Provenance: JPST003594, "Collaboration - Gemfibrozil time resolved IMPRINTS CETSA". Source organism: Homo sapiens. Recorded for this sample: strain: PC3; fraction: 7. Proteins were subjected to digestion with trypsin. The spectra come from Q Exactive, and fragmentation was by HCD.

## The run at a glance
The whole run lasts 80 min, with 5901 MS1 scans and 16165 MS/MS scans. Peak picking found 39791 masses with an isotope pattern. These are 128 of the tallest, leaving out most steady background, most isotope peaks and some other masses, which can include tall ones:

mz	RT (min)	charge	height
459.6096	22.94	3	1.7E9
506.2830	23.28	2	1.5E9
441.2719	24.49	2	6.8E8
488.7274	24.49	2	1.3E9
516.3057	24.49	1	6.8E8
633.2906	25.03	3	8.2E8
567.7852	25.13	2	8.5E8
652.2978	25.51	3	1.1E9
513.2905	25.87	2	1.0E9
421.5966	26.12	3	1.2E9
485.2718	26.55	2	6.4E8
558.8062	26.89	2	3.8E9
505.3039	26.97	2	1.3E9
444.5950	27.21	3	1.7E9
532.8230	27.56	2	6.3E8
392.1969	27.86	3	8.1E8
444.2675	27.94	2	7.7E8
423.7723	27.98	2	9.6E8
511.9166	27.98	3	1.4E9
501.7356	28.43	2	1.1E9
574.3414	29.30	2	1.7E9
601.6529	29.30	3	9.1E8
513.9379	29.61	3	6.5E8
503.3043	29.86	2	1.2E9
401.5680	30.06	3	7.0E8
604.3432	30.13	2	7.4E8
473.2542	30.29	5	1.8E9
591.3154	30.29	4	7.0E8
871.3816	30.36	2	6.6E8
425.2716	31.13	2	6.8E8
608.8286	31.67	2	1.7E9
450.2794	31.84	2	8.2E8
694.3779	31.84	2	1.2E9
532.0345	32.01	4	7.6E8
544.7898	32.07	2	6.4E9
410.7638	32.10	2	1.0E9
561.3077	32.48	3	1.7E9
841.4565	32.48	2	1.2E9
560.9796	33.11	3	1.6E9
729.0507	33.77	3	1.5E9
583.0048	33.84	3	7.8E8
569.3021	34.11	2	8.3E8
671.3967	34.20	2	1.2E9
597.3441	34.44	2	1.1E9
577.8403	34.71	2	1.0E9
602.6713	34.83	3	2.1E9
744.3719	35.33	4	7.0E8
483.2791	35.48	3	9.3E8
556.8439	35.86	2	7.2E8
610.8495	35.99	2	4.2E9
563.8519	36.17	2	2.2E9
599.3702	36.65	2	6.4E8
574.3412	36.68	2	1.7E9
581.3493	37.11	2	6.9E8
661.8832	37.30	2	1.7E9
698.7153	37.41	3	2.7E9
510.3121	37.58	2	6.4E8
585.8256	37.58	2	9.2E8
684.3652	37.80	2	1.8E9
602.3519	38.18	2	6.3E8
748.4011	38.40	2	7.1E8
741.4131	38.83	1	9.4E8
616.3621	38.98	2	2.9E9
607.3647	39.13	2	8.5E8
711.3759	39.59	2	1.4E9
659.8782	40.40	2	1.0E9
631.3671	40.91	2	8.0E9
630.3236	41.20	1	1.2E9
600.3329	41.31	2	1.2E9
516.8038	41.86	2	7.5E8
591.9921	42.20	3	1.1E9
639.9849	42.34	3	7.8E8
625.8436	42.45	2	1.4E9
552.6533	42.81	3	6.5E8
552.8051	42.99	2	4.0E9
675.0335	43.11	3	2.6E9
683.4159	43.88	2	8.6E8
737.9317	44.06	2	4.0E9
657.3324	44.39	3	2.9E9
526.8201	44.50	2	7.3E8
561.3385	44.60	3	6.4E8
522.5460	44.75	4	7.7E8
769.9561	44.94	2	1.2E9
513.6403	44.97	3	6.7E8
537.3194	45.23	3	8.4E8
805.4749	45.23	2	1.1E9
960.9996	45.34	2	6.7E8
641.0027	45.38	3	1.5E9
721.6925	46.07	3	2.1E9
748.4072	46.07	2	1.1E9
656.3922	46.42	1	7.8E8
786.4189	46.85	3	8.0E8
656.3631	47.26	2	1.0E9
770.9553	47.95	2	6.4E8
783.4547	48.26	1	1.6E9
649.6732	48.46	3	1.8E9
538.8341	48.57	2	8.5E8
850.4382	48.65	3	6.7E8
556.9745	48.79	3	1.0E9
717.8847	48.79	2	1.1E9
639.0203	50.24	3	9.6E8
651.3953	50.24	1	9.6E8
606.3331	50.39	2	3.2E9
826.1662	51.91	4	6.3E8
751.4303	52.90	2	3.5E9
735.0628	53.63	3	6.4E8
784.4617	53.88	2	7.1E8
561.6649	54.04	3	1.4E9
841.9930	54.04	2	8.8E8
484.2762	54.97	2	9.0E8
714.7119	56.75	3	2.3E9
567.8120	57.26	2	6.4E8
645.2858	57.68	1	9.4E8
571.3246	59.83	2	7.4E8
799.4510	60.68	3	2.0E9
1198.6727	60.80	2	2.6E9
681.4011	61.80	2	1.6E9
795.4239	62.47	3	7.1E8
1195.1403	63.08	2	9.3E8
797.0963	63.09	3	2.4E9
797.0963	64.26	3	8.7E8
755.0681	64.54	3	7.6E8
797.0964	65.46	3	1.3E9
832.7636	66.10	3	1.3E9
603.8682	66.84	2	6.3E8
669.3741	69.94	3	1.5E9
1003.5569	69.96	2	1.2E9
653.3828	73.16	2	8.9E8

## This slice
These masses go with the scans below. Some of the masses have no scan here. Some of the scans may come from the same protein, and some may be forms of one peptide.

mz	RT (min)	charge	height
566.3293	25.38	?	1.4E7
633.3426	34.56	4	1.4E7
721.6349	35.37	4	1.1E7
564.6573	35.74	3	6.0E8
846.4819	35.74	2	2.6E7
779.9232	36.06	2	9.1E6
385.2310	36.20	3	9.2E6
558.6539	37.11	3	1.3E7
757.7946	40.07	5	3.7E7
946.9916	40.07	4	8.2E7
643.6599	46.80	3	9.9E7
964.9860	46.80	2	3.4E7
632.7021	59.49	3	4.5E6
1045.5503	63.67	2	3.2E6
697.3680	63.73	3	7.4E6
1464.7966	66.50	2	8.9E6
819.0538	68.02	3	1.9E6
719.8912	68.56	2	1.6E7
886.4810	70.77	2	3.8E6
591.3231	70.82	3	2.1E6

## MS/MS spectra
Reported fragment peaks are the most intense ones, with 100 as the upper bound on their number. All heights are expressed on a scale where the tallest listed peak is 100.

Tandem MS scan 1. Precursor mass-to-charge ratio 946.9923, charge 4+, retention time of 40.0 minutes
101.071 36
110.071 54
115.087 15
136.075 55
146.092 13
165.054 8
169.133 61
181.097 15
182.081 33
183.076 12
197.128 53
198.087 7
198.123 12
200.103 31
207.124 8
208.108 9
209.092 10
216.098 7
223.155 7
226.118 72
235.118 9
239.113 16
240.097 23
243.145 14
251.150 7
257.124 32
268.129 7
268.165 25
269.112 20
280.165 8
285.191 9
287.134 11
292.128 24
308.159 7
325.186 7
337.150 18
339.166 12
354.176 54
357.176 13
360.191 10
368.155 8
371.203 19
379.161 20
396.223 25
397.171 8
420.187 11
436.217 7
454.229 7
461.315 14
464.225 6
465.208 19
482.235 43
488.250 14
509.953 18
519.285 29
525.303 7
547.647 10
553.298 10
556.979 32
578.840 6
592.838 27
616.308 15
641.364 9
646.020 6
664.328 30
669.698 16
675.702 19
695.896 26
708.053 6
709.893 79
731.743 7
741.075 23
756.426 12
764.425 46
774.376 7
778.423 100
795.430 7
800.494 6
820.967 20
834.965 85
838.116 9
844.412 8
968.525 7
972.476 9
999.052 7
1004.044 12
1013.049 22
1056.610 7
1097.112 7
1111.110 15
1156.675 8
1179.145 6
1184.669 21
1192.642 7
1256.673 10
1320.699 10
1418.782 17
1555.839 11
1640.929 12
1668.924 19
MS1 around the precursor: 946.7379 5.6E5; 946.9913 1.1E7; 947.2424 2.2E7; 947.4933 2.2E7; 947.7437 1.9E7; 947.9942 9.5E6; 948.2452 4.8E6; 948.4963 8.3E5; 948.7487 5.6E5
Fragment ions: 101.071 [immonium Q], 110.071 [immonium H], 136.075 [immonium Y], 169.133 [int(PV-CO)], 182.081 [y(1)+], 197.128 [int(PV)], 198.087 [int(QS-H2O)], 198.123 [int(QP-CO)], 200.103 [int(AQ)], 207.124 [int(PH-CO)], 216.098 [int(QS)], 223.155 [int(HI-CO)], 226.118 [int(QP)], 235.118 [int(PH)], 251.150 [int(HI)], 257.124 [int(QQ)], 268.165 [int(APV)], 269.112 [y(2)+], 287.134 [int(AQS)], 292.128 [int(YQ)], 325.186 [int(QPV)], 354.176 [int(QQP)], 357.176 [int(PTSA)], 360.191 [int(PVY)], 379.161 [y(3)-H2O+], 396.223 [int(QPVA)], 397.171 [y(3)+], 420.187 [int(YQQ)], 454.229 [int(PTSAP)], 461.315 [b(1)+], 482.235 [int(QQQP)], 488.250 [int(PVYQ)], 519.285 [b(10)+++], 553.298 [int(PTSAPV)], 556.979 [b(11)+++], 592.838 [b(7)++], 616.308 [int(PVYQQ)], 641.364 [b(8)++], 664.328 [y(6)+], 675.702 [b(15)+++], 708.053 [b(16)+++], 709.893 [b(9)++], 741.075 [b(17)+++], 774.376 [y(7)-H2O+], 778.423 [b(10)++], 795.430 [b(18)+++], 800.494 [b(4)+], 834.965 [b(11)++], 838.116 [b(19)+++], 968.525 [b(14)-H2O++], 1004.044 [b(15)-H2O++], 1013.049 [b(15)++], 1056.610 [b(6)+], 1111.110 [b(17)++], 1156.675 [a(7)+], 1184.669 [b(7)+], 1192.642 [b(18)++], 1256.673 [b(19)++], 1320.699 [b(20)++], 1418.782 [b(9)+], 1555.839 [b(10)+], 1640.929 [a(11)+], 1668.924 [b(11)+]
Best candidate: [+304.2071]-RPLEQQQPHHIPTSAPVYQQPQQQPVAQSY - 0.99
Source protein: LIM and SH3 domain protein 1 (LASP1, Q14847)

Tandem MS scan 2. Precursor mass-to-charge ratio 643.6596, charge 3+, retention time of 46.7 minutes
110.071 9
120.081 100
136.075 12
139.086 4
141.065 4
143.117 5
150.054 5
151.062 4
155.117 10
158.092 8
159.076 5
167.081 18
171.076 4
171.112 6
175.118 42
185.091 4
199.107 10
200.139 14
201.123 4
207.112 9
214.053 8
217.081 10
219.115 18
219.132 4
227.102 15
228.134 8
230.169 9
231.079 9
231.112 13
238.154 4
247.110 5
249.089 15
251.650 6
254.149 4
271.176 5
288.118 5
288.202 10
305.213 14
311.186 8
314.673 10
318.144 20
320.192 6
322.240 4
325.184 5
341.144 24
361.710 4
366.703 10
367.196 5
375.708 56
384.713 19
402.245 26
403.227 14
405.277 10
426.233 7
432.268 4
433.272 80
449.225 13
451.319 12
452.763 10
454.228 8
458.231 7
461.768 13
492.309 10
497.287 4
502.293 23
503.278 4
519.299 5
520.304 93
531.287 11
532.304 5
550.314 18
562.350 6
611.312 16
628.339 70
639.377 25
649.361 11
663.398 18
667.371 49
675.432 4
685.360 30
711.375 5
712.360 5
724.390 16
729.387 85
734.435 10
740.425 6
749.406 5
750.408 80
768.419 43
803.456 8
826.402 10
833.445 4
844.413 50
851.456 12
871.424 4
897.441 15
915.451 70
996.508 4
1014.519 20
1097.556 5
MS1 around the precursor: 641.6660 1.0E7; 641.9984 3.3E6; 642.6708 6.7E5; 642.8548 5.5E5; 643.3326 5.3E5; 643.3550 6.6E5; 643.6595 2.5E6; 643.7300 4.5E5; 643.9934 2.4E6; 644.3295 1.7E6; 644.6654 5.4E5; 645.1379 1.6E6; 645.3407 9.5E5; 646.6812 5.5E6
Fragment ions: 120.081 [immonium F], 143.117 [int(VA-CO)], 158.092 [y(1)-NH3+], 171.112 [int(VA)], 175.118 [y(1)+], 199.107 [int(TP)], 200.139 [int(NL-CO)], 217.081 [int(DT)], 219.115 [int(M[+15.9949]V-CO)], 227.102 [int(PE)], 228.134 [int(NL)], 231.079 [int(TM[+15.9949]-H2O)], 247.110 [int(M[+15.9949]V)], 249.089 [int(TM[+15.9949])], 271.176 [y(2)-NH3+], 288.118 [int(ADT)], 288.202 [y(2)+], 305.213 [whole tag], 314.673 [y(5)++], 341.144 [int(PEN)], 402.245 [y(3)+], 405.277 [a(1)+], 433.272 [b(1)+], 449.225 [y(8)-H2O++], 454.228 [int(PENL)], 458.231 [y(8)++], 492.309 [a(2)+], 502.293 [b(2)-H2O+], 503.278 [b(2)-NH3+], 520.304 [b(2)+], 531.287 [y(4)+], 611.312 [y(5)-NH3+], 628.339 [y(5)+], 639.377 [a(3)+], 649.361 [b(3)-H2O+], 667.371 [b(3)+], 711.375 [y(6)-H2O+], 712.360 [y(6)-NH3+], 729.387 [y(6)+], 740.425 [a(4)+], 750.408 [b(4)-H2O+], 768.419 [b(4)+], 826.402 [y(7)-H2O+], 844.413 [y(7)+], 851.456 [b(5)-CH4SO+], 897.441 [b(5)-H2O+], 915.451 [b(5)+], 996.508 [b(6)-H2O+], 1014.519 [b(6)+], 1097.556 [y(10)-CH4SO+]
Best candidate: [+304.2071]-QSFTM[+15.9949]VADTPENLR - 0.99
Source protein: LIM and SH3 domain protein 1 (LASP1, Q14847)

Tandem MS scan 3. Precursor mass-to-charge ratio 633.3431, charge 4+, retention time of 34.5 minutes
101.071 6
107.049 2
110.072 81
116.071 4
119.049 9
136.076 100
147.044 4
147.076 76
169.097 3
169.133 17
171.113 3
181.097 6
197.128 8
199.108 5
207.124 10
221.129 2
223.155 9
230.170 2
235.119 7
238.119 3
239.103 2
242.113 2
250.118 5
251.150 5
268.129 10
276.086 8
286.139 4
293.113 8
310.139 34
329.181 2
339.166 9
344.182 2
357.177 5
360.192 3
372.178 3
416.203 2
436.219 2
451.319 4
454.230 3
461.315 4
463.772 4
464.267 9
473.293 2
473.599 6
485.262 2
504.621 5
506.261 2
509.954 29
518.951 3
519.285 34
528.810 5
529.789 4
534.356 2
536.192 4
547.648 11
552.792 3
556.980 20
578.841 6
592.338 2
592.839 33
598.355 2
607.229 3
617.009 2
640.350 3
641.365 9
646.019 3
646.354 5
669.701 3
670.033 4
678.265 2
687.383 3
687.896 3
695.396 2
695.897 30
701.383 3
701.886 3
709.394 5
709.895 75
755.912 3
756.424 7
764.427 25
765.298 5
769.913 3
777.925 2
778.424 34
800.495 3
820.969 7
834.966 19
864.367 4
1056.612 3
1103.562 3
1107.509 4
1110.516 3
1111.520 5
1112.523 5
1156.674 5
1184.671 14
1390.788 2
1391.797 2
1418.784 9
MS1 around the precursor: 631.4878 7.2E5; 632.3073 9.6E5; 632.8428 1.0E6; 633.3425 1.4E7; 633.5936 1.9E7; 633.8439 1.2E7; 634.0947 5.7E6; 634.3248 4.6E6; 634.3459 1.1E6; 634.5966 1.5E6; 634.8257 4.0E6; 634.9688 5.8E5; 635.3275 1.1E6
Compared with scan 1, this peptide measures about 1254.60 Da lighter. The peaks in common include scan 1's b(7)++, b(8)++, b(9)+, b(9)++, b(10)++, b(10)+++, b(11)++ and b(11)+++.
Fragment ions: 101.071 [immonium Q], 110.072 [immonium H], 136.076 [immonium Y], 147.076 [y(1)+], 169.097 [int(AP)], 169.133 [int(PV-CO)], 171.113 [int(PT-CO)], 181.097 [int(PT-H2O)], 197.128 [int(PV)], 199.108 [int(PT)], 207.124 [int(PH-CO)], 223.155 [int(HI-CO)], 235.119 [int(PH)], 251.150 [int(HI)], 268.129 [int(PTS-H2O)], 286.139 [int(PTS)], 293.113 [y(2)-NH3+], 310.139 [y(2)+], 357.177 [int(PTSA)], 360.192 [int(PVY)], 372.178 [int(PHH)], 454.230 [int(PTSAP)], 461.315 [b(1)+], 473.599 [b(9)+++], 485.262 [int(PHHI)], 506.261 [y(4)+], 519.285 [b(10)+++], 528.810 [b(6)++], 556.980 [b(11)+++], 592.839 [b(7)++], 641.365 [b(8)++], 701.383 [b(9)-NH3++], 701.886 [b(9)-NH3++ iso1], 709.895 [b(9)++], 769.913 [b(10)-NH3++], 778.424 [b(10)++], 800.495 [b(4)+], 834.966 [b(11)++], 1056.612 [b(6)+], 1156.674 [a(7)+], 1184.671 [b(7)+], 1390.788 [a(9)+], 1391.797 [a(9)+ iso1], 1418.784 [b(9)+]
Best candidate: [+304.2071]-RPLEQQQPHHIPTSAPVYQ - 0.99
Source protein: LIM and SH3 domain protein 1 (LASP1, Q14847)

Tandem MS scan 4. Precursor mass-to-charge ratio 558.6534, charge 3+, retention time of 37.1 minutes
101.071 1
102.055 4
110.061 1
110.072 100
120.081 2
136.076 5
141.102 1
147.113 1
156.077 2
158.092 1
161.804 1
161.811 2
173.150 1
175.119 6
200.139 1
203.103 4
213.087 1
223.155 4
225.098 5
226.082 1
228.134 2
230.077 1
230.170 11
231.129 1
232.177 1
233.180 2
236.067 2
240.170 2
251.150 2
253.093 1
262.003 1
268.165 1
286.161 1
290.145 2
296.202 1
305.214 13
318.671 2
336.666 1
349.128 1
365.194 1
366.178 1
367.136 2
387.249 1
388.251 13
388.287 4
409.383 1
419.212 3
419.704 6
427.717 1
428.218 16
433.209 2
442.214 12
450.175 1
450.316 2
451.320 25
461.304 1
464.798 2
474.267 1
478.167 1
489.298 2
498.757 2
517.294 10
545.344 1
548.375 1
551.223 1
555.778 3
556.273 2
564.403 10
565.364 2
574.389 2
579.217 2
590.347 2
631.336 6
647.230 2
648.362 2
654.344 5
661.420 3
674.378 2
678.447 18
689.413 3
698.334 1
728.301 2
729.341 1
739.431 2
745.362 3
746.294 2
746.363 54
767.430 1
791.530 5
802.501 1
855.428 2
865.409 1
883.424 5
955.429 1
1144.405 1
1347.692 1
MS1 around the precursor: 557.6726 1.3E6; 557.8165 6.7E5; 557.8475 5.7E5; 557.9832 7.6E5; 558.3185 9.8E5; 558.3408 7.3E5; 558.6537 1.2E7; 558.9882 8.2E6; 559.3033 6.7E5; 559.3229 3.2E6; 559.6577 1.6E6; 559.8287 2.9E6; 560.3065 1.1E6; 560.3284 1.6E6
Fragment ions: 102.055 [immonium E], 110.072 [immonium H], 200.139 [int(IN-CO)], 223.155 [int(HI-CO)], 225.098 [int(DH-CO)], 228.134 [int(IN)], 230.077 [int(ND)], 251.150 [int(HI)], 253.093 [int(DH)], 305.214 [whole tag], 365.194 [int(HIN)], 366.178 [int(DHI)], 367.136 [int(NDH)], 388.251 [b(1)+], 433.209 [b(5)-H2O++], 442.214 [b(5)++], 451.320 [y(1)+], 464.798 [y(5)++], 489.298 [a(2)+], 498.757 [b(6)++], 517.294 [b(2)+], 555.778 [b(7)++], 564.403 [y(2)+], 631.336 [b(3)+], 661.420 [y(3)-NH3+], 678.447 [y(3)+], 729.341 [b(4)-NH3+], 746.363 [b(4)+], 791.530 [y(4)+], 855.428 [a(5)+], 865.409 [b(5)-H2O+], 883.424 [b(5)+]
Best candidate: [+304.2071]-T[-18.0106]ENDHINLK[+304.2071] - 0.90
Source protein: Small ubiquitin-related modifier 3 (SUMO3, P55854)

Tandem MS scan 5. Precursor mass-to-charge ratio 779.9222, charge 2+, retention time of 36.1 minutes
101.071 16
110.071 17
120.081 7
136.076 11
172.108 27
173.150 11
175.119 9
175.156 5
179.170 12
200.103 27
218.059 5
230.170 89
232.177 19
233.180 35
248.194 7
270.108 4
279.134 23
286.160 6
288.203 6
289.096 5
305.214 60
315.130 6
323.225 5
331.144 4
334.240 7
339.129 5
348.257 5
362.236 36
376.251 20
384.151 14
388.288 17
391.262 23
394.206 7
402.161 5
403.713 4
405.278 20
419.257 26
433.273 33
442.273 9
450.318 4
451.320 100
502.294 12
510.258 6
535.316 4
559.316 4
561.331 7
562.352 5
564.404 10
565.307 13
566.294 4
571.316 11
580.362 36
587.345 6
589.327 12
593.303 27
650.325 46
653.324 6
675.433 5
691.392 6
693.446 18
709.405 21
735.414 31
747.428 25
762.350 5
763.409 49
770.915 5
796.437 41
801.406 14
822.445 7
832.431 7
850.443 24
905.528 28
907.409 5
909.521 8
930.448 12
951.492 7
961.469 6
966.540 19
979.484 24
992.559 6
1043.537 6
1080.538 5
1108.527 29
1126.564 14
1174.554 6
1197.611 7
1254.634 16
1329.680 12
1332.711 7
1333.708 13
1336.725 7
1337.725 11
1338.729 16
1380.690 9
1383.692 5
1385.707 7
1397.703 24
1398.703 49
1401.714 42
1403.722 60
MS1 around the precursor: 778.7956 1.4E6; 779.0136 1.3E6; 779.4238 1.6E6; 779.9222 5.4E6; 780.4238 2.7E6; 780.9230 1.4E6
Fragment ions: 289.096 [int(AC[+57.0215]G)], 305.214 [whole tag], 331.144 [int(C[+57.0215]GL)], 334.240 [a(1)+], 362.236 [b(1)+], 405.278 [a(2)+], 433.273 [b(2)+], 451.320 [y(1)+], 562.352 [y(2)-H2O+], 565.307 [a(3)+], 580.362 [y(2)+], 593.303 [b(3)+], 650.325 [b(4)+], 691.392 [y(3)-H2O+], 709.405 [y(3)+], 735.414 [a(5)+], 763.409 [b(5)+], 770.915 [precursor-H2O++], 796.437 [y(4)+], 822.445 [a(6)+], 832.431 [b(6)-H2O+], 850.443 [b(6)+], 909.521 [y(5)+], 951.492 [a(7)+], 961.469 [b(7)-H2O+], 966.540 [y(6)+], 979.484 [b(7)+], 1080.538 [a(8)+], 1108.527 [b(8)+], 1126.564 [y(7)+], 1197.611 [y(8)+]
Best candidate: [+304.2071]-GAC[+57.0215]GLSEEK[+304.2071] - 0.99
Source protein: Thioredoxin reductase 1, cytoplasmic (TXNRD1, Q16881)

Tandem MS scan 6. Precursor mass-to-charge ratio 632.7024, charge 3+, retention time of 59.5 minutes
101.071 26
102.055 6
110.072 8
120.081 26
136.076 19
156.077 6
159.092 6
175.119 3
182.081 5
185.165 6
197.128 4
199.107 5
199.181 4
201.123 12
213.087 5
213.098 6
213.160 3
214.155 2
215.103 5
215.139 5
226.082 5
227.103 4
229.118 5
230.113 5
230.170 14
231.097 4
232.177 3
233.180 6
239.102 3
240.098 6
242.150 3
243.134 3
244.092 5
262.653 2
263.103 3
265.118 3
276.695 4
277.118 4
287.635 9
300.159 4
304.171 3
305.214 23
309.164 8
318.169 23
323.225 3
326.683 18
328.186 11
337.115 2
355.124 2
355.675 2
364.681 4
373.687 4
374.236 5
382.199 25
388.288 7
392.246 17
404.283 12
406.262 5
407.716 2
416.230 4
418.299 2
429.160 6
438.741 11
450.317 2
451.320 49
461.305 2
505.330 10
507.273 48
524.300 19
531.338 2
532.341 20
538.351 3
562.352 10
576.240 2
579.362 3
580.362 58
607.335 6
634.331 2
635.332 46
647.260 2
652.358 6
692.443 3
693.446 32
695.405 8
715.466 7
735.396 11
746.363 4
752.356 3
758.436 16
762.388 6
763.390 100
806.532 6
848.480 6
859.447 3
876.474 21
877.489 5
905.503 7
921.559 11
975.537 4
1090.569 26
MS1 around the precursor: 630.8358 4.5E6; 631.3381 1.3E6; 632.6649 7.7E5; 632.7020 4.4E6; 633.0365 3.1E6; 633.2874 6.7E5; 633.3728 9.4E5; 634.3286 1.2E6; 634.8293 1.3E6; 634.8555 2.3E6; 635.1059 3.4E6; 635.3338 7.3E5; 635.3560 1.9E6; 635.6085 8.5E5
Fragment ions: 101.071 [immonium Q], 102.055 [immonium E], 185.165 [int(LV-CO)], 201.123 [int(DI-CO)], 213.160 [int(LV)], 214.155 [int(QL-CO)], 215.103 [int(VD)], 215.139 [int(IE-CO)], 229.118 [int(DI)], 242.150 [int(QL)], 243.134 [int(IE)], 244.092 [int(N[+0.9840]Q)], 305.214 [whole tag], 328.186 [int(LVD)], 392.246 [b(1)+], 451.320 [y(1)+], 507.273 [b(2)+], 562.352 [y(2)-H2O+], 580.362 [y(2)+], 607.335 [a(3)+], 635.332 [b(3)+], 693.446 [y(3)+], 735.396 [a(4)+], 746.363 [b(4)-NH3+], 763.390 [b(4)+], 806.532 [y(4)+], 848.480 [a(5)+], 859.447 [b(5)-NH3+], 876.474 [b(5)+], 921.559 [y(5)+], 975.537 [b(6)+], 1090.569 [b(7)+]
Best candidate: [+304.2071]-SN[+0.9840]QQLVDIIEK[+304.2071] - 0.99
Source protein: Proteasome activator complex subunit 3 (PSME3, P61289)

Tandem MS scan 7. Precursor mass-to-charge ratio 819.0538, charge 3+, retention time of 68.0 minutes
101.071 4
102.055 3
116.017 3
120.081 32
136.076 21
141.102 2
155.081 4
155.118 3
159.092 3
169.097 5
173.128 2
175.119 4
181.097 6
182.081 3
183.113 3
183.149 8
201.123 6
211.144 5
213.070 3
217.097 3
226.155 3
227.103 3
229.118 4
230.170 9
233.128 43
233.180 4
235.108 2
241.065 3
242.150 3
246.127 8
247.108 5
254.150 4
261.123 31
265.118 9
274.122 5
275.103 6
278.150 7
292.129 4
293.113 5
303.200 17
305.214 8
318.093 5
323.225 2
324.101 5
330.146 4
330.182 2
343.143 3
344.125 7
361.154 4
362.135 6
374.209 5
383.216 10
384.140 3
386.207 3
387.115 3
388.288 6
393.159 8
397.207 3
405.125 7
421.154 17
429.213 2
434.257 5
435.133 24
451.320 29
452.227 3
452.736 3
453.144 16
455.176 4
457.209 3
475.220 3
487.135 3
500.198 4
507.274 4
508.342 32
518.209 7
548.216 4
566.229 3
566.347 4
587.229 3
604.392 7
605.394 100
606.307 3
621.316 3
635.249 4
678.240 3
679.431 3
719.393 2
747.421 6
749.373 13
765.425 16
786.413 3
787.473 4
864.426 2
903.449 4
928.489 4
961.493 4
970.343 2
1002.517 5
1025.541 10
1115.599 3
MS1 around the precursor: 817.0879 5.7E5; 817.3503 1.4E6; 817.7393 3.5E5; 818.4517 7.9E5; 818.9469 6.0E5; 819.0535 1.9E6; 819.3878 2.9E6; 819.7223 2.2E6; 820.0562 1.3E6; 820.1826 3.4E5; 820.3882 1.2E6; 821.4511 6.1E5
Fragment ions: 102.055 [a(1)+], 120.081 [immonium F], 136.076 [immonium Y], 155.081 [int(PG)], 173.128 [int(IS-CO)], 183.113 [int(IS-H2O)], 183.149 [int(LP-CO)], 201.123 [int(IS)], 211.144 [int(LP)], 217.097 [int(FS-H2O)], 229.118 [int(DL)], 233.128 [int(PY-CO)], 235.108 [int(FS)], 246.127 [int(C[+57.0215]I-CO)], 261.123 [int(PY)], 265.118 [a(2)+], 274.122 [int(C[+57.0215]I)], 275.103 [b(2)-H2O+], 293.113 [b(2)+], 303.200 [y(3)++], 305.214 [whole tag], 318.093 [int(SDD)], 324.101 [int(YC[+57.0215])], 343.143 [int(C[+57.0215]IS-H2O)], 361.154 [int(C[+57.0215]IS)], 374.209 [int(LPY)], 383.216 [y(4)++], 405.125 [int(SSDD)], 421.154 [int(PYC[+57.0215])], 435.133 [b(3)-H2O+], 451.320 [y(1)+], 453.144 [b(3)+], 508.342 [y(2)+], 518.209 [int(PYC[+57.0215]P)], 548.216 [b(4)-H2O+], 566.229 [b(4)+], 605.394 [y(3)+], 635.249 [b(5)-H2O+], 765.425 [y(4)+], 928.489 [y(5)+], 970.343 [b(8)+], 1025.541 [y(6)+]
Best candidate: EYC[+57.0215]ISSDDLFSLPYC[+57.0215]PGK[+304.2071] - 0.99
Source protein: Thioredoxin reductase 1, cytoplasmic (TXNRD1, Q16881)

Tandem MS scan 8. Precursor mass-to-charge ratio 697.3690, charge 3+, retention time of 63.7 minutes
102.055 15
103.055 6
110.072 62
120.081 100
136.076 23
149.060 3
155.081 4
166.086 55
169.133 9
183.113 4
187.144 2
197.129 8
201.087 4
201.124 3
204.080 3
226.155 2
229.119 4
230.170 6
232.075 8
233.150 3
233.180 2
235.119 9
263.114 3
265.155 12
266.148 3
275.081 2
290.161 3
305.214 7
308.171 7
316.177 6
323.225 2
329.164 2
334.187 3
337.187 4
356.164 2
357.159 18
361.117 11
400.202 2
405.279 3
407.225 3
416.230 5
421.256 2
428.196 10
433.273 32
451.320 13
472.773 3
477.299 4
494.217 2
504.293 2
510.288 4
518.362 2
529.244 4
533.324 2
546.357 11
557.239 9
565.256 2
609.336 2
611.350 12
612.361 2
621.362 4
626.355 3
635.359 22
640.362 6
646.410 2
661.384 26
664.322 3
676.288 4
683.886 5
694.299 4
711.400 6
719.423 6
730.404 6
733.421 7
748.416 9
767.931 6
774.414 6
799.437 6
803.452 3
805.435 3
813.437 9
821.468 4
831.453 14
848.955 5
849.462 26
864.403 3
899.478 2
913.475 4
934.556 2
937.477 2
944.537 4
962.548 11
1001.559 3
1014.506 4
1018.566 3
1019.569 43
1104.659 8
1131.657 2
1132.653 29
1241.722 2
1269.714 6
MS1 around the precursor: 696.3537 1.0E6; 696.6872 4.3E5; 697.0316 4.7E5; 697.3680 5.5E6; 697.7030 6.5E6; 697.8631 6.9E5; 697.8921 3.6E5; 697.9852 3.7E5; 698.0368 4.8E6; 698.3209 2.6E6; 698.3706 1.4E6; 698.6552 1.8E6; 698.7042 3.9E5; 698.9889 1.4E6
Fragment ions: 102.055 [immonium E], 110.072 [immonium H], 120.081 [immonium F], 166.086 [y(1)+], 169.133 [int(PV-CO)], 197.129 [int(PV)], 201.087 [int(AE)], 201.124 [int(LD-CO)], 204.080 [int(C[+57.0215]A-CO)], 229.119 [int(LD)], 232.075 [int(C[+57.0215]A)], 235.119 [int(HP)], 265.155 [y(2)+], 305.214 [whole tag], 308.171 [int(GIH)], 334.187 [int(HPV)], 357.159 [int(PVC[+57.0215])], 361.117 [int(C[+57.0215]AE)], 405.279 [a(1)+], 421.256 [int(IGIH)], 428.196 [int(PVC[+57.0215]A)], 433.273 [b(1)+], 494.217 [int(HPVC[+57.0215])], 518.362 [a(2)+], 546.357 [b(2)+], 557.239 [int(PVC[+57.0215]AE)], 626.355 [b(9)-H2O++], 635.359 [b(9)++], 661.384 [b(3)+], 683.886 [b(10)++], 730.404 [b(4)-H2O+], 733.421 [b(11)++], 748.416 [b(4)+], 813.437 [b(12)++], 821.468 [a(5)+], 831.453 [b(5)-H2O+], 848.955 [b(13)++], 849.462 [b(5)+], 913.475 [b(14)++], 934.556 [a(6)+], 944.537 [b(6)-H2O+], 962.548 [b(6)+], 1001.559 [b(7)-H2O+], 1019.569 [b(7)+], 1104.659 [a(8)+], 1132.653 [b(8)+], 1241.722 [a(9)+], 1269.714 [b(9)+]
Best candidate: [+304.2071]-QLDSTIGIHPVC[+57.0215]AEVF - 0.99
Source protein: Thioredoxin reductase 1, cytoplasmic (TXNRD1, Q16881)

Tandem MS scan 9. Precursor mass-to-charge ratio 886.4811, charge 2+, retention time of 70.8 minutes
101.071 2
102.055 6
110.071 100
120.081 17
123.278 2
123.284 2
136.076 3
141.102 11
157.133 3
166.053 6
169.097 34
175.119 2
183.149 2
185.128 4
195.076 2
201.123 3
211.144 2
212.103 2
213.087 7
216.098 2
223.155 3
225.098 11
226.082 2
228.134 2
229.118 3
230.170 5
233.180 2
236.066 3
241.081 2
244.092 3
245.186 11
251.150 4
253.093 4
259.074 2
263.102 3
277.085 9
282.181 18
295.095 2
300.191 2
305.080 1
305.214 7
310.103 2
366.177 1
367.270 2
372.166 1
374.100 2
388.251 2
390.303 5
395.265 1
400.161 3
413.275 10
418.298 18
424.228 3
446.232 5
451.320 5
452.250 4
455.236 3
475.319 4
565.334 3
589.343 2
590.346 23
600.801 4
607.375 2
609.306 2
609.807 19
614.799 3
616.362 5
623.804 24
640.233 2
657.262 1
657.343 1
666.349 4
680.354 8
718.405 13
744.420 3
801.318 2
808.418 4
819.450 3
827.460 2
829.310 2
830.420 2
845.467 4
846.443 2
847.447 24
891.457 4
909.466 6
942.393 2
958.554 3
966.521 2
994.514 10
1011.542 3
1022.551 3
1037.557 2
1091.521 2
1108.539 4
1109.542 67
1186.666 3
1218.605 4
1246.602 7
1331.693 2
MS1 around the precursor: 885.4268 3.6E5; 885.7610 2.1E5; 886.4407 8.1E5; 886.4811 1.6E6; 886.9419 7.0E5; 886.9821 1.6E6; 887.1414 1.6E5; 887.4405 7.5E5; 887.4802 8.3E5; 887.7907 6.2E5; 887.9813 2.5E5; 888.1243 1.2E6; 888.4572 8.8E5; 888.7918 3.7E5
Fragment ions: 101.071 [immonium Q], 102.055 [immonium E], 110.071 [immonium H], 120.081 [immonium F], 141.102 [int(PA-CO)], 157.133 [int(AL-CO)], 169.097 [int(PA)], 183.149 [int(LP-CO)], 185.128 [int(AL)], 211.144 [int(LP)], 216.098 [int(DQ-CO)], 223.155 [int(HL-CO)], 225.098 [int(DH-CO)], 244.092 [int(DQ)], 245.186 [y(2)+], 251.150 [int(HL)], 253.093 [int(DH)], 263.102 [int(FD)], 282.181 [int(LPA)], 305.214 [whole tag], 366.177 [int(DHL)], 390.303 [a(1)+], 395.265 [y(4)-H2O+], 400.161 [int(FDH)], 413.275 [y(4)+], 418.298 [b(1)+], 475.319 [b(2)+], 590.346 [b(3)+], 614.799 [b(8)-H2O++], 623.804 [b(8)++], 718.405 [b(4)+], 819.450 [a(5)+], 830.420 [b(5)-NH3+], 847.447 [b(5)+], 966.521 [a(6)+], 994.514 [b(6)+], 1109.542 [b(7)+], 1218.605 [a(8)+], 1246.602 [b(8)+]
Best candidate: [+304.2071]-IGDQEFDHLPALL - 0.99
Source protein: Crk-like protein (CRKL, P46109)

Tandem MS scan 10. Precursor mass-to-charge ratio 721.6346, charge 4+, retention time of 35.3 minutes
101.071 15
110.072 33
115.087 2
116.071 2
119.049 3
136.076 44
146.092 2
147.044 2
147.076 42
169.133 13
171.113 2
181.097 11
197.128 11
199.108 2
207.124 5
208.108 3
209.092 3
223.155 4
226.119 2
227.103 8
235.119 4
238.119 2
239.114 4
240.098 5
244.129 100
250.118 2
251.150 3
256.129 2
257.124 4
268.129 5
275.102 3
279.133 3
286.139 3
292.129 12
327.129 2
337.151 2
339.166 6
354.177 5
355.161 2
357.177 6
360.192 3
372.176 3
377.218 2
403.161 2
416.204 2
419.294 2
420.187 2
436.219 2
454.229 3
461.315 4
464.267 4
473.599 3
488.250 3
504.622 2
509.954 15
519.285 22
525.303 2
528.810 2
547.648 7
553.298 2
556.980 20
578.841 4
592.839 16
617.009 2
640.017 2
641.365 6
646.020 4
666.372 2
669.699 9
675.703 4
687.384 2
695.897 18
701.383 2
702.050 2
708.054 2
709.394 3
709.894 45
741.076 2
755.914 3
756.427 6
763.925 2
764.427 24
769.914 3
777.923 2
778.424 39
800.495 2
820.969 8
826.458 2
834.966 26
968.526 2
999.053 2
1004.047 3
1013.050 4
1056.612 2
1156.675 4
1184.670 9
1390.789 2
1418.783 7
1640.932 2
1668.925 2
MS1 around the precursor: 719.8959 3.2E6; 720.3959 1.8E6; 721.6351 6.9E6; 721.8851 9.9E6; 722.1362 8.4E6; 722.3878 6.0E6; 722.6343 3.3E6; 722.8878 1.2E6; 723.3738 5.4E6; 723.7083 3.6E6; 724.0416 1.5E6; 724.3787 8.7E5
Compared with scan 3, this peptide measures about 353.17 Da heavier. Recurring here: that scan's b(9)+, b(9)++, b(9)+++, b(10)++, b(10)+++, b(11)++, b(11)+++ and y(1)+.
Fragment ions: 101.071 [immonium Q], 110.072 [immonium H], 136.076 [immonium Y], 147.076 [y(1)+], 169.133 [int(PV-CO)], 171.113 [int(PT-CO)], 181.097 [int(PT-H2O)], 197.128 [int(PV)], 199.108 [int(PT)], 207.124 [int(PH-CO)], 223.155 [int(HI-CO)], 226.119 [y(2)-H2O+], 227.103 [y(2)-NH3+], 235.119 [int(PH)], 238.119 [int(SAP-H2O)], 244.129 [y(2)+], 251.150 [int(HI)], 256.129 [int(SAP)], 257.124 [int(QQ)], 268.129 [int(PTS-H2O)], 286.139 [int(PTS)], 292.129 [int(YQ)], 354.177 [y(3)-H2O+], 355.161 [y(3)-NH3+], 357.177 [int(PTSA)], 360.192 [int(PVY)], 372.176 [int(PHH)], 420.187 [int(YQQ)], 454.229 [int(PTSAP)], 461.315 [b(1)+], 473.599 [b(9)+++], 488.250 [int(PVYQ)], 519.285 [b(10)+++], 528.810 [b(6)++], 553.298 [int(PTSAPV)], 556.980 [b(11)+++], 592.839 [b(7)++], 641.365 [b(8)++], 675.703 [b(15)+++], 701.383 [b(9)-NH3++], 708.054 [b(16)+++], 709.894 [b(9)++], 741.076 [b(17)+++], 769.914 [b(10)-NH3++], 778.424 [b(10)++], 800.495 [b(4)+], 826.458 [b(11)-NH3++], 834.966 [b(11)++], 968.526 [b(14)-H2O++], 1004.047 [b(15)-H2O++], 1013.050 [b(15)++], 1056.612 [b(6)+], 1156.675 [a(7)+], 1184.670 [b(7)+], 1390.789 [a(9)+], 1418.783 [b(9)+], 1640.932 [a(11)+], 1668.925 [b(11)+]
Best candidate: [+304.2071]-RPLEQQQPHHIPTSAPVYQQPQ - 0.99
Source protein: LIM and SH3 domain protein 1 (LASP1, Q14847)

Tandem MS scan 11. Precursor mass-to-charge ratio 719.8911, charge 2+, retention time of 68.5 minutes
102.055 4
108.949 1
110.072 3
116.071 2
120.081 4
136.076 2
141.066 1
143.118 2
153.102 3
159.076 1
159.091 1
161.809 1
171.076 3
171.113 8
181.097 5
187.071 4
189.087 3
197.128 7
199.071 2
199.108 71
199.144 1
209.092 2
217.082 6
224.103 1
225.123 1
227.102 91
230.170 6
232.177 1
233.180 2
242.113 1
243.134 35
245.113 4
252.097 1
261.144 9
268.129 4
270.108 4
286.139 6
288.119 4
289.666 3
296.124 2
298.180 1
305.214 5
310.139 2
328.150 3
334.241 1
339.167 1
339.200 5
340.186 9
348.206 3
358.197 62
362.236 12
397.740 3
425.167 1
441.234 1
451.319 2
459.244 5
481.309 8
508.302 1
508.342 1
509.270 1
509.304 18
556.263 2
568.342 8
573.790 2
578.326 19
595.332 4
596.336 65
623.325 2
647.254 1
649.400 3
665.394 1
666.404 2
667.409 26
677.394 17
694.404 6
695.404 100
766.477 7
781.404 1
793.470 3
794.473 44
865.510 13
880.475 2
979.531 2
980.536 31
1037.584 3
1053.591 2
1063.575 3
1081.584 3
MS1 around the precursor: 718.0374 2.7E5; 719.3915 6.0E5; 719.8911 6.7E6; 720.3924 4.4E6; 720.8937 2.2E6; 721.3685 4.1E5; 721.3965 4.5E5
Fragment ions: 102.055 [immonium E], 120.081 [immonium F], 143.118 [int(VA-CO)], 159.076 [int(AD-CO)], 171.113 [int(VA)], 181.097 [int(TP-H2O)], 187.071 [int(AD)], 189.087 [int(DT-CO)], 199.071 [int(DT-H2O)], 199.108 [int(TP)], 199.144 [int(VV)], 209.092 [int(PE-H2O)], 217.082 [int(DT)], 227.102 [int(PE)], 243.134 [y(2)-H2O+], 261.144 [y(2)+], 270.108 [int(ADT-H2O)], 286.139 [int(VAD)], 288.119 [int(ADT)], 305.214 [whole tag], 310.139 [int(TPE-H2O)], 328.150 [int(TPE)], 334.241 [a(1)+], 340.186 [y(3)-H2O+], 358.197 [y(3)+], 362.236 [b(1)+], 441.234 [y(4)-H2O+], 459.244 [y(4)+], 481.309 [a(2)+], 509.304 [b(2)+], 556.263 [y(5)-H2O+], 568.342 [a(3)+], 578.326 [b(3)-H2O+], 596.336 [b(3)+], 667.409 [a(4)+], 677.394 [b(4)-H2O+], 695.404 [b(4)+], 766.477 [a(5)+], 794.473 [b(5)+], 865.510 [b(6)+], 980.536 [b(7)+], 1053.591 [a(8)+], 1063.575 [b(8)-H2O+], 1081.584 [b(8)+]
Best candidate: [+304.2071]-GFSVVADTPEL - 0.99
Source protein: LIM and SH3 domain protein 1 (LASP1, Q14847)

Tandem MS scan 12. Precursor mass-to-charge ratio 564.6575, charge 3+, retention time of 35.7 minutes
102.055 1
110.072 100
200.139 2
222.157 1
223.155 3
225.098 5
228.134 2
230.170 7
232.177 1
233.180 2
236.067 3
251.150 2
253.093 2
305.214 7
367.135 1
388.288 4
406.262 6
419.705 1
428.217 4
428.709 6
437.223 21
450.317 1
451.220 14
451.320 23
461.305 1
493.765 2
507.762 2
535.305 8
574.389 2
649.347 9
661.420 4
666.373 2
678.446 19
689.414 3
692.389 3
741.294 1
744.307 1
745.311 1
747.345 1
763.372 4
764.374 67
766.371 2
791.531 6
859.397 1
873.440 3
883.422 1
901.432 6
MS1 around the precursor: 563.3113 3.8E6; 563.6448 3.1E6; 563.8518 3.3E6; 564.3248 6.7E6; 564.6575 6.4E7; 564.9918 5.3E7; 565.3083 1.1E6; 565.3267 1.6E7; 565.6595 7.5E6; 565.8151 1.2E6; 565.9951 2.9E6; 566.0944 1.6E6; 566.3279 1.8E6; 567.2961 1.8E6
Against scan 4, the neutral mass is about 18.01 Da heavier. The peaks in common include scan 4's y(1)+, y(3)+ and y(4)+. Shifted by that mass: scan 4's b(1)+ to 406.262, b(2)+ to 535.305, b(3)+ to 649.347, b(4)+ to 764.374, b(5)+ to 901.432.
Fragment ions: 102.055 [immonium E], 110.072 [immonium H], 200.139 [int(IN-CO)], 223.155 [int(HI-CO)], 225.098 [int(DH-CO)], 228.134 [int(IN)], 251.150 [int(HI)], 253.093 [int(DH)], 305.214 [whole tag], 367.135 [int(NDH)], 406.262 [b(1)+], 451.220 [b(5)++], 451.320 [y(1)+], 507.762 [b(6)++], 535.305 [b(2)+], 649.347 [b(3)+], 661.420 [y(3)-NH3+], 678.446 [y(3)+], 747.345 [b(4)-NH3+], 764.374 [b(4)+], 791.531 [y(4)+], 873.440 [a(5)+], 883.422 [b(5)-H2O+], 901.432 [b(5)+]
Best candidate: [+304.2071]-TENDHINLK[+304.2071] - 0.99
Source protein: Small ubiquitin-related modifier 3 (SUMO3, P55854)

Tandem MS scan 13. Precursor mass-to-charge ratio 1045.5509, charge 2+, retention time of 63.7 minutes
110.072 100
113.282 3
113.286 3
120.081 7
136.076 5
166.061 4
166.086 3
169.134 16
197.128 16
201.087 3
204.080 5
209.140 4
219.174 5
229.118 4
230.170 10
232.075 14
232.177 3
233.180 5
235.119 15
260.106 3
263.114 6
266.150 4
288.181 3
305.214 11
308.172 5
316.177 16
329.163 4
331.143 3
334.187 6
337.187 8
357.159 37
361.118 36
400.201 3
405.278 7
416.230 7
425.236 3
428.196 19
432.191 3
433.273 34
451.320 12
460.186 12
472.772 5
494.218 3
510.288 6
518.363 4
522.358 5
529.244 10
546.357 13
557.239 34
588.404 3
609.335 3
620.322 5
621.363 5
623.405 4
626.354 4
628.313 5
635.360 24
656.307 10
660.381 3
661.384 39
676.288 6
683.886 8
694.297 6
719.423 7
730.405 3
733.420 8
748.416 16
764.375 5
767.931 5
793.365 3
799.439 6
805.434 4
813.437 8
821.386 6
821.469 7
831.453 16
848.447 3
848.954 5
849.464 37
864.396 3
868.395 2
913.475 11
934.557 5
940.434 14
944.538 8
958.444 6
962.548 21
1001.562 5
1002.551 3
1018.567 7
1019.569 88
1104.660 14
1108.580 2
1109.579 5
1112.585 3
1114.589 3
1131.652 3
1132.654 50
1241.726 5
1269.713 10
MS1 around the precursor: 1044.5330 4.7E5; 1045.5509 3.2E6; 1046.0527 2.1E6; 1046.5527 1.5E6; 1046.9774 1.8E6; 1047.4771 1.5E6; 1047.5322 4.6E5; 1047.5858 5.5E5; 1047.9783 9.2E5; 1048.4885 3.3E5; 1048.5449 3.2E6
Same neutral mass as scan 8, in a different charge state and at about the same time. Recurring here: that scan's b(9)+, b(9)++, b(10)++, b(11)++, b(12)++, b(13)++, b(14)++ and y(1)+.
Fragment ions: 110.072 [immonium H], 120.081 [immonium F], 166.086 [y(1)+], 169.134 [int(PV-CO)], 197.128 [int(PV)], 201.087 [int(AE)], 204.080 [int(C[+57.0215]A-CO)], 229.118 [int(LD)], 232.075 [int(C[+57.0215]A)], 235.119 [int(HP)], 260.106 [int(VC[+57.0215])], 305.214 [whole tag], 308.172 [int(GIH)], 331.143 [int(VC[+57.0215]A)], 334.187 [int(HPV)], 357.159 [int(PVC[+57.0215])], 361.118 [int(C[+57.0215]AE)], 405.278 [a(1)+], 428.196 [int(PVC[+57.0215]A)], 433.273 [b(1)+], 460.186 [int(VC[+57.0215]AE)], 494.218 [int(HPVC[+57.0215])], 518.363 [a(2)+], 546.357 [b(2)+], 557.239 [int(PVC[+57.0215]AE)], 626.354 [b(9)-H2O++], 635.360 [b(9)++], 656.307 [int(PVC[+57.0215]AEV)], 661.384 [b(3)+], 683.886 [b(10)++], 730.405 [b(4)-H2O+], 733.420 [b(11)++], 748.416 [b(4)+], 813.437 [b(12)++], 821.386 [y(7)+], 821.469 [a(5)+], 831.453 [b(5)-H2O+], 848.954 [b(13)++], 849.464 [b(5)+], 913.475 [b(14)++], 934.557 [a(6)+], 940.434 [y(8)-H2O+], 944.538 [b(6)-H2O+], 958.444 [y(8)+], 962.548 [b(6)+], 1001.562 [b(7)-H2O+], 1002.551 [b(7)-NH3+], 1019.569 [b(7)+], 1104.660 [a(8)+], 1132.654 [b(8)+], 1269.713 [b(9)+]
Best candidate: [+304.2071]-QLDSTIGIHPVC[+57.0215]AEVF - 0.99
Source protein: Thioredoxin reductase 1, cytoplasmic (TXNRD1, Q16881)

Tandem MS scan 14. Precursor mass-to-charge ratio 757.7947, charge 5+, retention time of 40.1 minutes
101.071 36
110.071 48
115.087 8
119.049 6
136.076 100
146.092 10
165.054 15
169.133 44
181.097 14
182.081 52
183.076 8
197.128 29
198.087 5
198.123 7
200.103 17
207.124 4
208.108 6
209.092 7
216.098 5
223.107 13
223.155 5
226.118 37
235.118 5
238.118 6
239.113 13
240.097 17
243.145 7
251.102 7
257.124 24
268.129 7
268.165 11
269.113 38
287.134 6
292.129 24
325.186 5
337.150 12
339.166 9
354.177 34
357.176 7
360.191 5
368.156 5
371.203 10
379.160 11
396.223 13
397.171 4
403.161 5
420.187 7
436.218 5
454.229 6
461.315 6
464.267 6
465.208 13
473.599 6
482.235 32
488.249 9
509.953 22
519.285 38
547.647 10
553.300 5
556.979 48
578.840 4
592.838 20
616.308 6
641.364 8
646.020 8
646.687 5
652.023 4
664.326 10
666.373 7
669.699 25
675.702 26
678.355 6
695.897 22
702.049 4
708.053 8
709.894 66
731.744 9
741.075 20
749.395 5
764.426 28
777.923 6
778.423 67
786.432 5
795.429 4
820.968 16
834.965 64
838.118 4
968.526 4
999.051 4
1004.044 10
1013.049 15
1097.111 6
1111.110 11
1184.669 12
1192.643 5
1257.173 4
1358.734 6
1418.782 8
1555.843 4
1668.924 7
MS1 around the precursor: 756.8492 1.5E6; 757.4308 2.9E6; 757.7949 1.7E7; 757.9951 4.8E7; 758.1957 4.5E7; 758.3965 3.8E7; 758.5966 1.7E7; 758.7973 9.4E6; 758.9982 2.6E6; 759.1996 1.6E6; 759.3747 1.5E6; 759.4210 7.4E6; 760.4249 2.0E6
The same neutral mass as scan 1, in a different charge state and at about the same time. The peaks in common include scan 1's b(17)+++, b(18)++, b(18)+++, b(19)+++, y(1)+, y(2)+, y(3)+ and y(6)+.
Fragment ions: 101.071 [immonium Q], 110.071 [immonium H], 136.076 [immonium Y], 169.133 [int(PV-CO)], 182.081 [y(1)+], 197.128 [int(PV)], 198.087 [int(QS-H2O)], 198.123 [int(QP-CO)], 200.103 [int(AQ)], 207.124 [int(PH-CO)], 216.098 [int(QS)], 226.118 [int(QP)], 235.118 [int(PH)], 251.102 [y(2)-H2O+], 257.124 [int(QQ)], 268.165 [int(APV)], 269.113 [y(2)+], 287.134 [int(AQS)], 292.129 [int(YQ)], 325.186 [int(QPV)], 354.177 [int(QQP)], 357.176 [int(PTSA)], 360.191 [int(PVY)], 379.160 [y(3)-H2O+], 396.223 [int(QPVA)], 397.171 [y(3)+], 420.187 [int(YQQ)], 454.229 [int(PTSAP)], 461.315 [b(1)+], 473.599 [b(9)+++], 482.235 [int(QQQP)], 488.249 [int(PVYQ)], 519.285 [b(10)+++], 553.300 [int(PTSAPV)], 556.979 [b(11)+++], 592.838 [b(7)++], 616.308 [int(PVYQQ)], 641.364 [b(8)++], 652.023 [b(14)+++], 664.326 [y(6)+], 675.702 [b(15)+++], 678.355 [int(PQQQPV)], 708.053 [b(16)+++], 709.894 [b(9)++], 741.075 [b(17)+++], 778.423 [b(10)++], 795.429 [b(18)+++], 834.965 [b(11)++], 838.118 [b(19)+++], 968.526 [b(14)-H2O++], 1004.044 [b(15)-H2O++], 1013.049 [b(15)++], 1111.110 [b(17)++], 1184.669 [b(7)+], 1192.643 [b(18)++], 1418.782 [b(9)+], 1555.843 [b(10)+], 1668.924 [b(11)+]
Best candidate: [+304.2071]-RPLEQQQPHHIPTSAPVYQQPQQQPVAQSY - 0.99
Source protein: LIM and SH3 domain protein 1 (LASP1, Q14847)

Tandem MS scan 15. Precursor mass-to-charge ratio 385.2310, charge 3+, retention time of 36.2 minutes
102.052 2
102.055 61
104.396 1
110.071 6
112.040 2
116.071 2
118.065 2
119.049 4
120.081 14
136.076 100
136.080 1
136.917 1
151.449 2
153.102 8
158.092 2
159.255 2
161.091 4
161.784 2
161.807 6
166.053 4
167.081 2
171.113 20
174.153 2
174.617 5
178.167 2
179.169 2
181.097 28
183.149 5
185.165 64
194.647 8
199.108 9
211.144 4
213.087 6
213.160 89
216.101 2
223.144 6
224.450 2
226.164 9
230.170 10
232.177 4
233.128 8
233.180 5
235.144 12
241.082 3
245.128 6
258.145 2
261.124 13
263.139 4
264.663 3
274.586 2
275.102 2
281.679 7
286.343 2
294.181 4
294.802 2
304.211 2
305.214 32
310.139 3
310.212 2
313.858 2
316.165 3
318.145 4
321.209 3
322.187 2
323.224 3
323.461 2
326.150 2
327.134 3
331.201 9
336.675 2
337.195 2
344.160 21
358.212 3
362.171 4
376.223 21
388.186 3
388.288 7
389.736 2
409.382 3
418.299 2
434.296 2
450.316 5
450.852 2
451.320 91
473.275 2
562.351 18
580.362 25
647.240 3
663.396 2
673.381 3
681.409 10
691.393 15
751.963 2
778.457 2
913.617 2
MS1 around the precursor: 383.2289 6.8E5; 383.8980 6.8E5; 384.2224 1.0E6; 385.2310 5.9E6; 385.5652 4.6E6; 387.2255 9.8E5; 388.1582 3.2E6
Fragment ions: 102.055 [immonium E], 136.076 [immonium Y], 171.113 [int(PT-CO)], 181.097 [int(PT-H2O)], 185.165 [a(2)+], 199.108 [int(PT)], 213.160 [b(2)+], 226.164 [y(1)++], 233.128 [int(YP-CO)], 235.144 [int(VY-CO)], 261.124 [int(YP)], 263.139 [int(VY)], 281.679 [y(2)-H2O++], 305.214 [whole tag], 344.160 [int(YPT-H2O)], 358.212 [b(3)-H2O+], 362.171 [int(YPT)], 376.223 [b(3)+], 389.736 [y(4)++], 434.296 [y(1)-NH3+], 451.320 [y(1)+], 473.275 [b(4)+], 562.351 [y(2)-H2O+], 580.362 [y(2)+], 663.396 [y(3)-H2O+], 681.409 [y(3)+], 778.457 [y(4)+]
Best candidate: IVYPTEK[+304.2071] - 0.95
Source protein: LIM and SH3 domain protein 1 (LASP1, Q14847)

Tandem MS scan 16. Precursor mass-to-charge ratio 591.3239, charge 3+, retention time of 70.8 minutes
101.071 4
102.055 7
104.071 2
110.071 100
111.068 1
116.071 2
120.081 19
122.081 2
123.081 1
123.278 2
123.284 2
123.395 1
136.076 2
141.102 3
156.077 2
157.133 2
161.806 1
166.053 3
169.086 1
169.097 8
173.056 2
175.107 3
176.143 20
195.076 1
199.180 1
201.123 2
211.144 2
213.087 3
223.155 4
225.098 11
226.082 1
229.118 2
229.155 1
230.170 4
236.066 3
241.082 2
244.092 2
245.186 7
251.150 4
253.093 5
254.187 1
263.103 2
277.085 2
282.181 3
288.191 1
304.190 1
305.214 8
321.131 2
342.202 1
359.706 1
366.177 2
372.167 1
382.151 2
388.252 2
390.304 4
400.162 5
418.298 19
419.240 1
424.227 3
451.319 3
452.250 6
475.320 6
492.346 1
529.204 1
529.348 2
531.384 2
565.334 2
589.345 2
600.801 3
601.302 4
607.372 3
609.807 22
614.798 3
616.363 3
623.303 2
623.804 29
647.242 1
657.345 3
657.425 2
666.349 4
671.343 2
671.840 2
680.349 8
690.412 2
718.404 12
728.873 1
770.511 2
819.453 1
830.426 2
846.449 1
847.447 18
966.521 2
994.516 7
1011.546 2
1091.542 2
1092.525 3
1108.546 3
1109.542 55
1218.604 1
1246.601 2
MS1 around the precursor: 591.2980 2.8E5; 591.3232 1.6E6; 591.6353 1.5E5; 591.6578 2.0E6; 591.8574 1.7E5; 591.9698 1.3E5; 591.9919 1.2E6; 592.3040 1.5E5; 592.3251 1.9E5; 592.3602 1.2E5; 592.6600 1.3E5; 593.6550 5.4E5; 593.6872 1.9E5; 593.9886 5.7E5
Same neutral mass as scan 9, at another charge and at about the same time. Recurring here: scan 9's b(2)+, b(4)+, b(5)+, b(6)+, b(7)+, b(8)+, b(8)++ and y(2)+.
Fragment ions: 101.071 [immonium Q], 102.055 [immonium E], 110.071 [immonium H], 120.081 [immonium F], 141.102 [int(PA-CO)], 169.097 [int(PA)], 173.056 [int(GD)], 211.144 [int(LP)], 223.155 [int(HL-CO)], 225.098 [int(DH-CO)], 244.092 [int(DQ)], 245.186 [y(2)+], 251.150 [int(HL)], 253.093 [int(DH)], 263.103 [int(FD)], 282.181 [int(LPA)], 305.214 [whole tag], 366.177 [int(DHL)], 390.304 [a(1)+], 400.162 [int(FDH)], 418.298 [b(1)+], 419.240 [int(HLPA)], 475.320 [b(2)+], 529.204 [int(EFDH)], 614.798 [b(8)-H2O++], 623.804 [b(8)++], 671.343 [b(9)-H2O++], 671.840 [b(9)-H2O++ iso1], 680.349 [b(9)++], 690.412 [a(4)+], 718.404 [b(4)+], 728.873 [b(10)++], 819.453 [a(5)+], 830.426 [b(5)-NH3+], 847.447 [b(5)+], 966.521 [a(6)+], 994.516 [b(6)+], 1091.542 [b(7)-H2O+], 1092.525 [b(7)-NH3+], 1109.542 [b(7)+], 1218.604 [a(8)+], 1246.601 [b(8)+]
Best candidate: [+304.2071]-IGDQEFDHLPALL - 0.99
Source protein: Crk-like protein (CRKL, P46109)

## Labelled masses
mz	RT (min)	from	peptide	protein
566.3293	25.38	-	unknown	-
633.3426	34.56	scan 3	[+304.2071]-RPLEQQQPHHIPTSAPVYQ	LASP1
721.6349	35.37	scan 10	[+304.2071]-RPLEQQQPHHIPTSAPVYQQPQ	LASP1
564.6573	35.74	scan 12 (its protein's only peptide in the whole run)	[+304.2071]-TENDHINLK[+304.2071]	SUMO3 (rests on one peptide)
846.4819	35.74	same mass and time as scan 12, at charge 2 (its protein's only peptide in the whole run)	[+304.2071]-TENDHINLK[+304.2071]	SUMO3 (rests on one peptide)
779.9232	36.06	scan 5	[+304.2071]-GAC[+57.0215]GLSEEK[+304.2071]	TXNRD1
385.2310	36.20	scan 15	IVYPTEK[+304.2071]	LASP1
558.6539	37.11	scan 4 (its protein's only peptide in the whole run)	[+304.2071]-T[-18.0106]ENDHINLK[+304.2071]	SUMO3 (rests on one peptide)
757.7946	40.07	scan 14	[+304.2071]-RPLEQQQPHHIPTSAPVYQQPQQQPVAQSY	LASP1
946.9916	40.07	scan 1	[+304.2071]-RPLEQQQPHHIPTSAPVYQQPQQQPVAQSY	LASP1
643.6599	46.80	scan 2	[+304.2071]-QSFTM[+15.9949]VADTPENLR	LASP1
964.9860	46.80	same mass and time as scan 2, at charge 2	[+304.2071]-QSFTM[+15.9949]VADTPENLR	LASP1
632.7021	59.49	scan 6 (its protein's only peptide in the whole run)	[+304.2071]-SN[+0.9840]QQLVDIIEK[+304.2071]	PSME3 (rests on one peptide)
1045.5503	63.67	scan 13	[+304.2071]-QLDSTIGIHPVC[+57.0215]AEVF	TXNRD1
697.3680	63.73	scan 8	[+304.2071]-QLDSTIGIHPVC[+57.0215]AEVF	TXNRD1
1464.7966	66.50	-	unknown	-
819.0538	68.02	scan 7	EYC[+57.0215]ISSDDLFSLPYC[+57.0215]PGK[+304.2071]	TXNRD1
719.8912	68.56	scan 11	[+304.2071]-GFSVVADTPEL	LASP1
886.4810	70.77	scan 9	[+304.2071]-IGDQEFDHLPALL	CRKL
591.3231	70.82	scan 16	[+304.2071]-IGDQEFDHLPALL	CRKL

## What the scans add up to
- Scans 1, 2, 3, 10, 11, 14 and 15: 6 peptides of LIM and SH3 domain protein 1 (LASP1, Q14847). These scans cover residues 11-17, 60-73, 97-107 and 154-183 of its 261 residues.
- Scans 5, 7, 8 and 13: 3 peptides of Thioredoxin reductase 1, cytoplasmic (TXNRD1, Q16881). These scans cover residues 325-342, 531-539 and 614-629 of its 649 residues.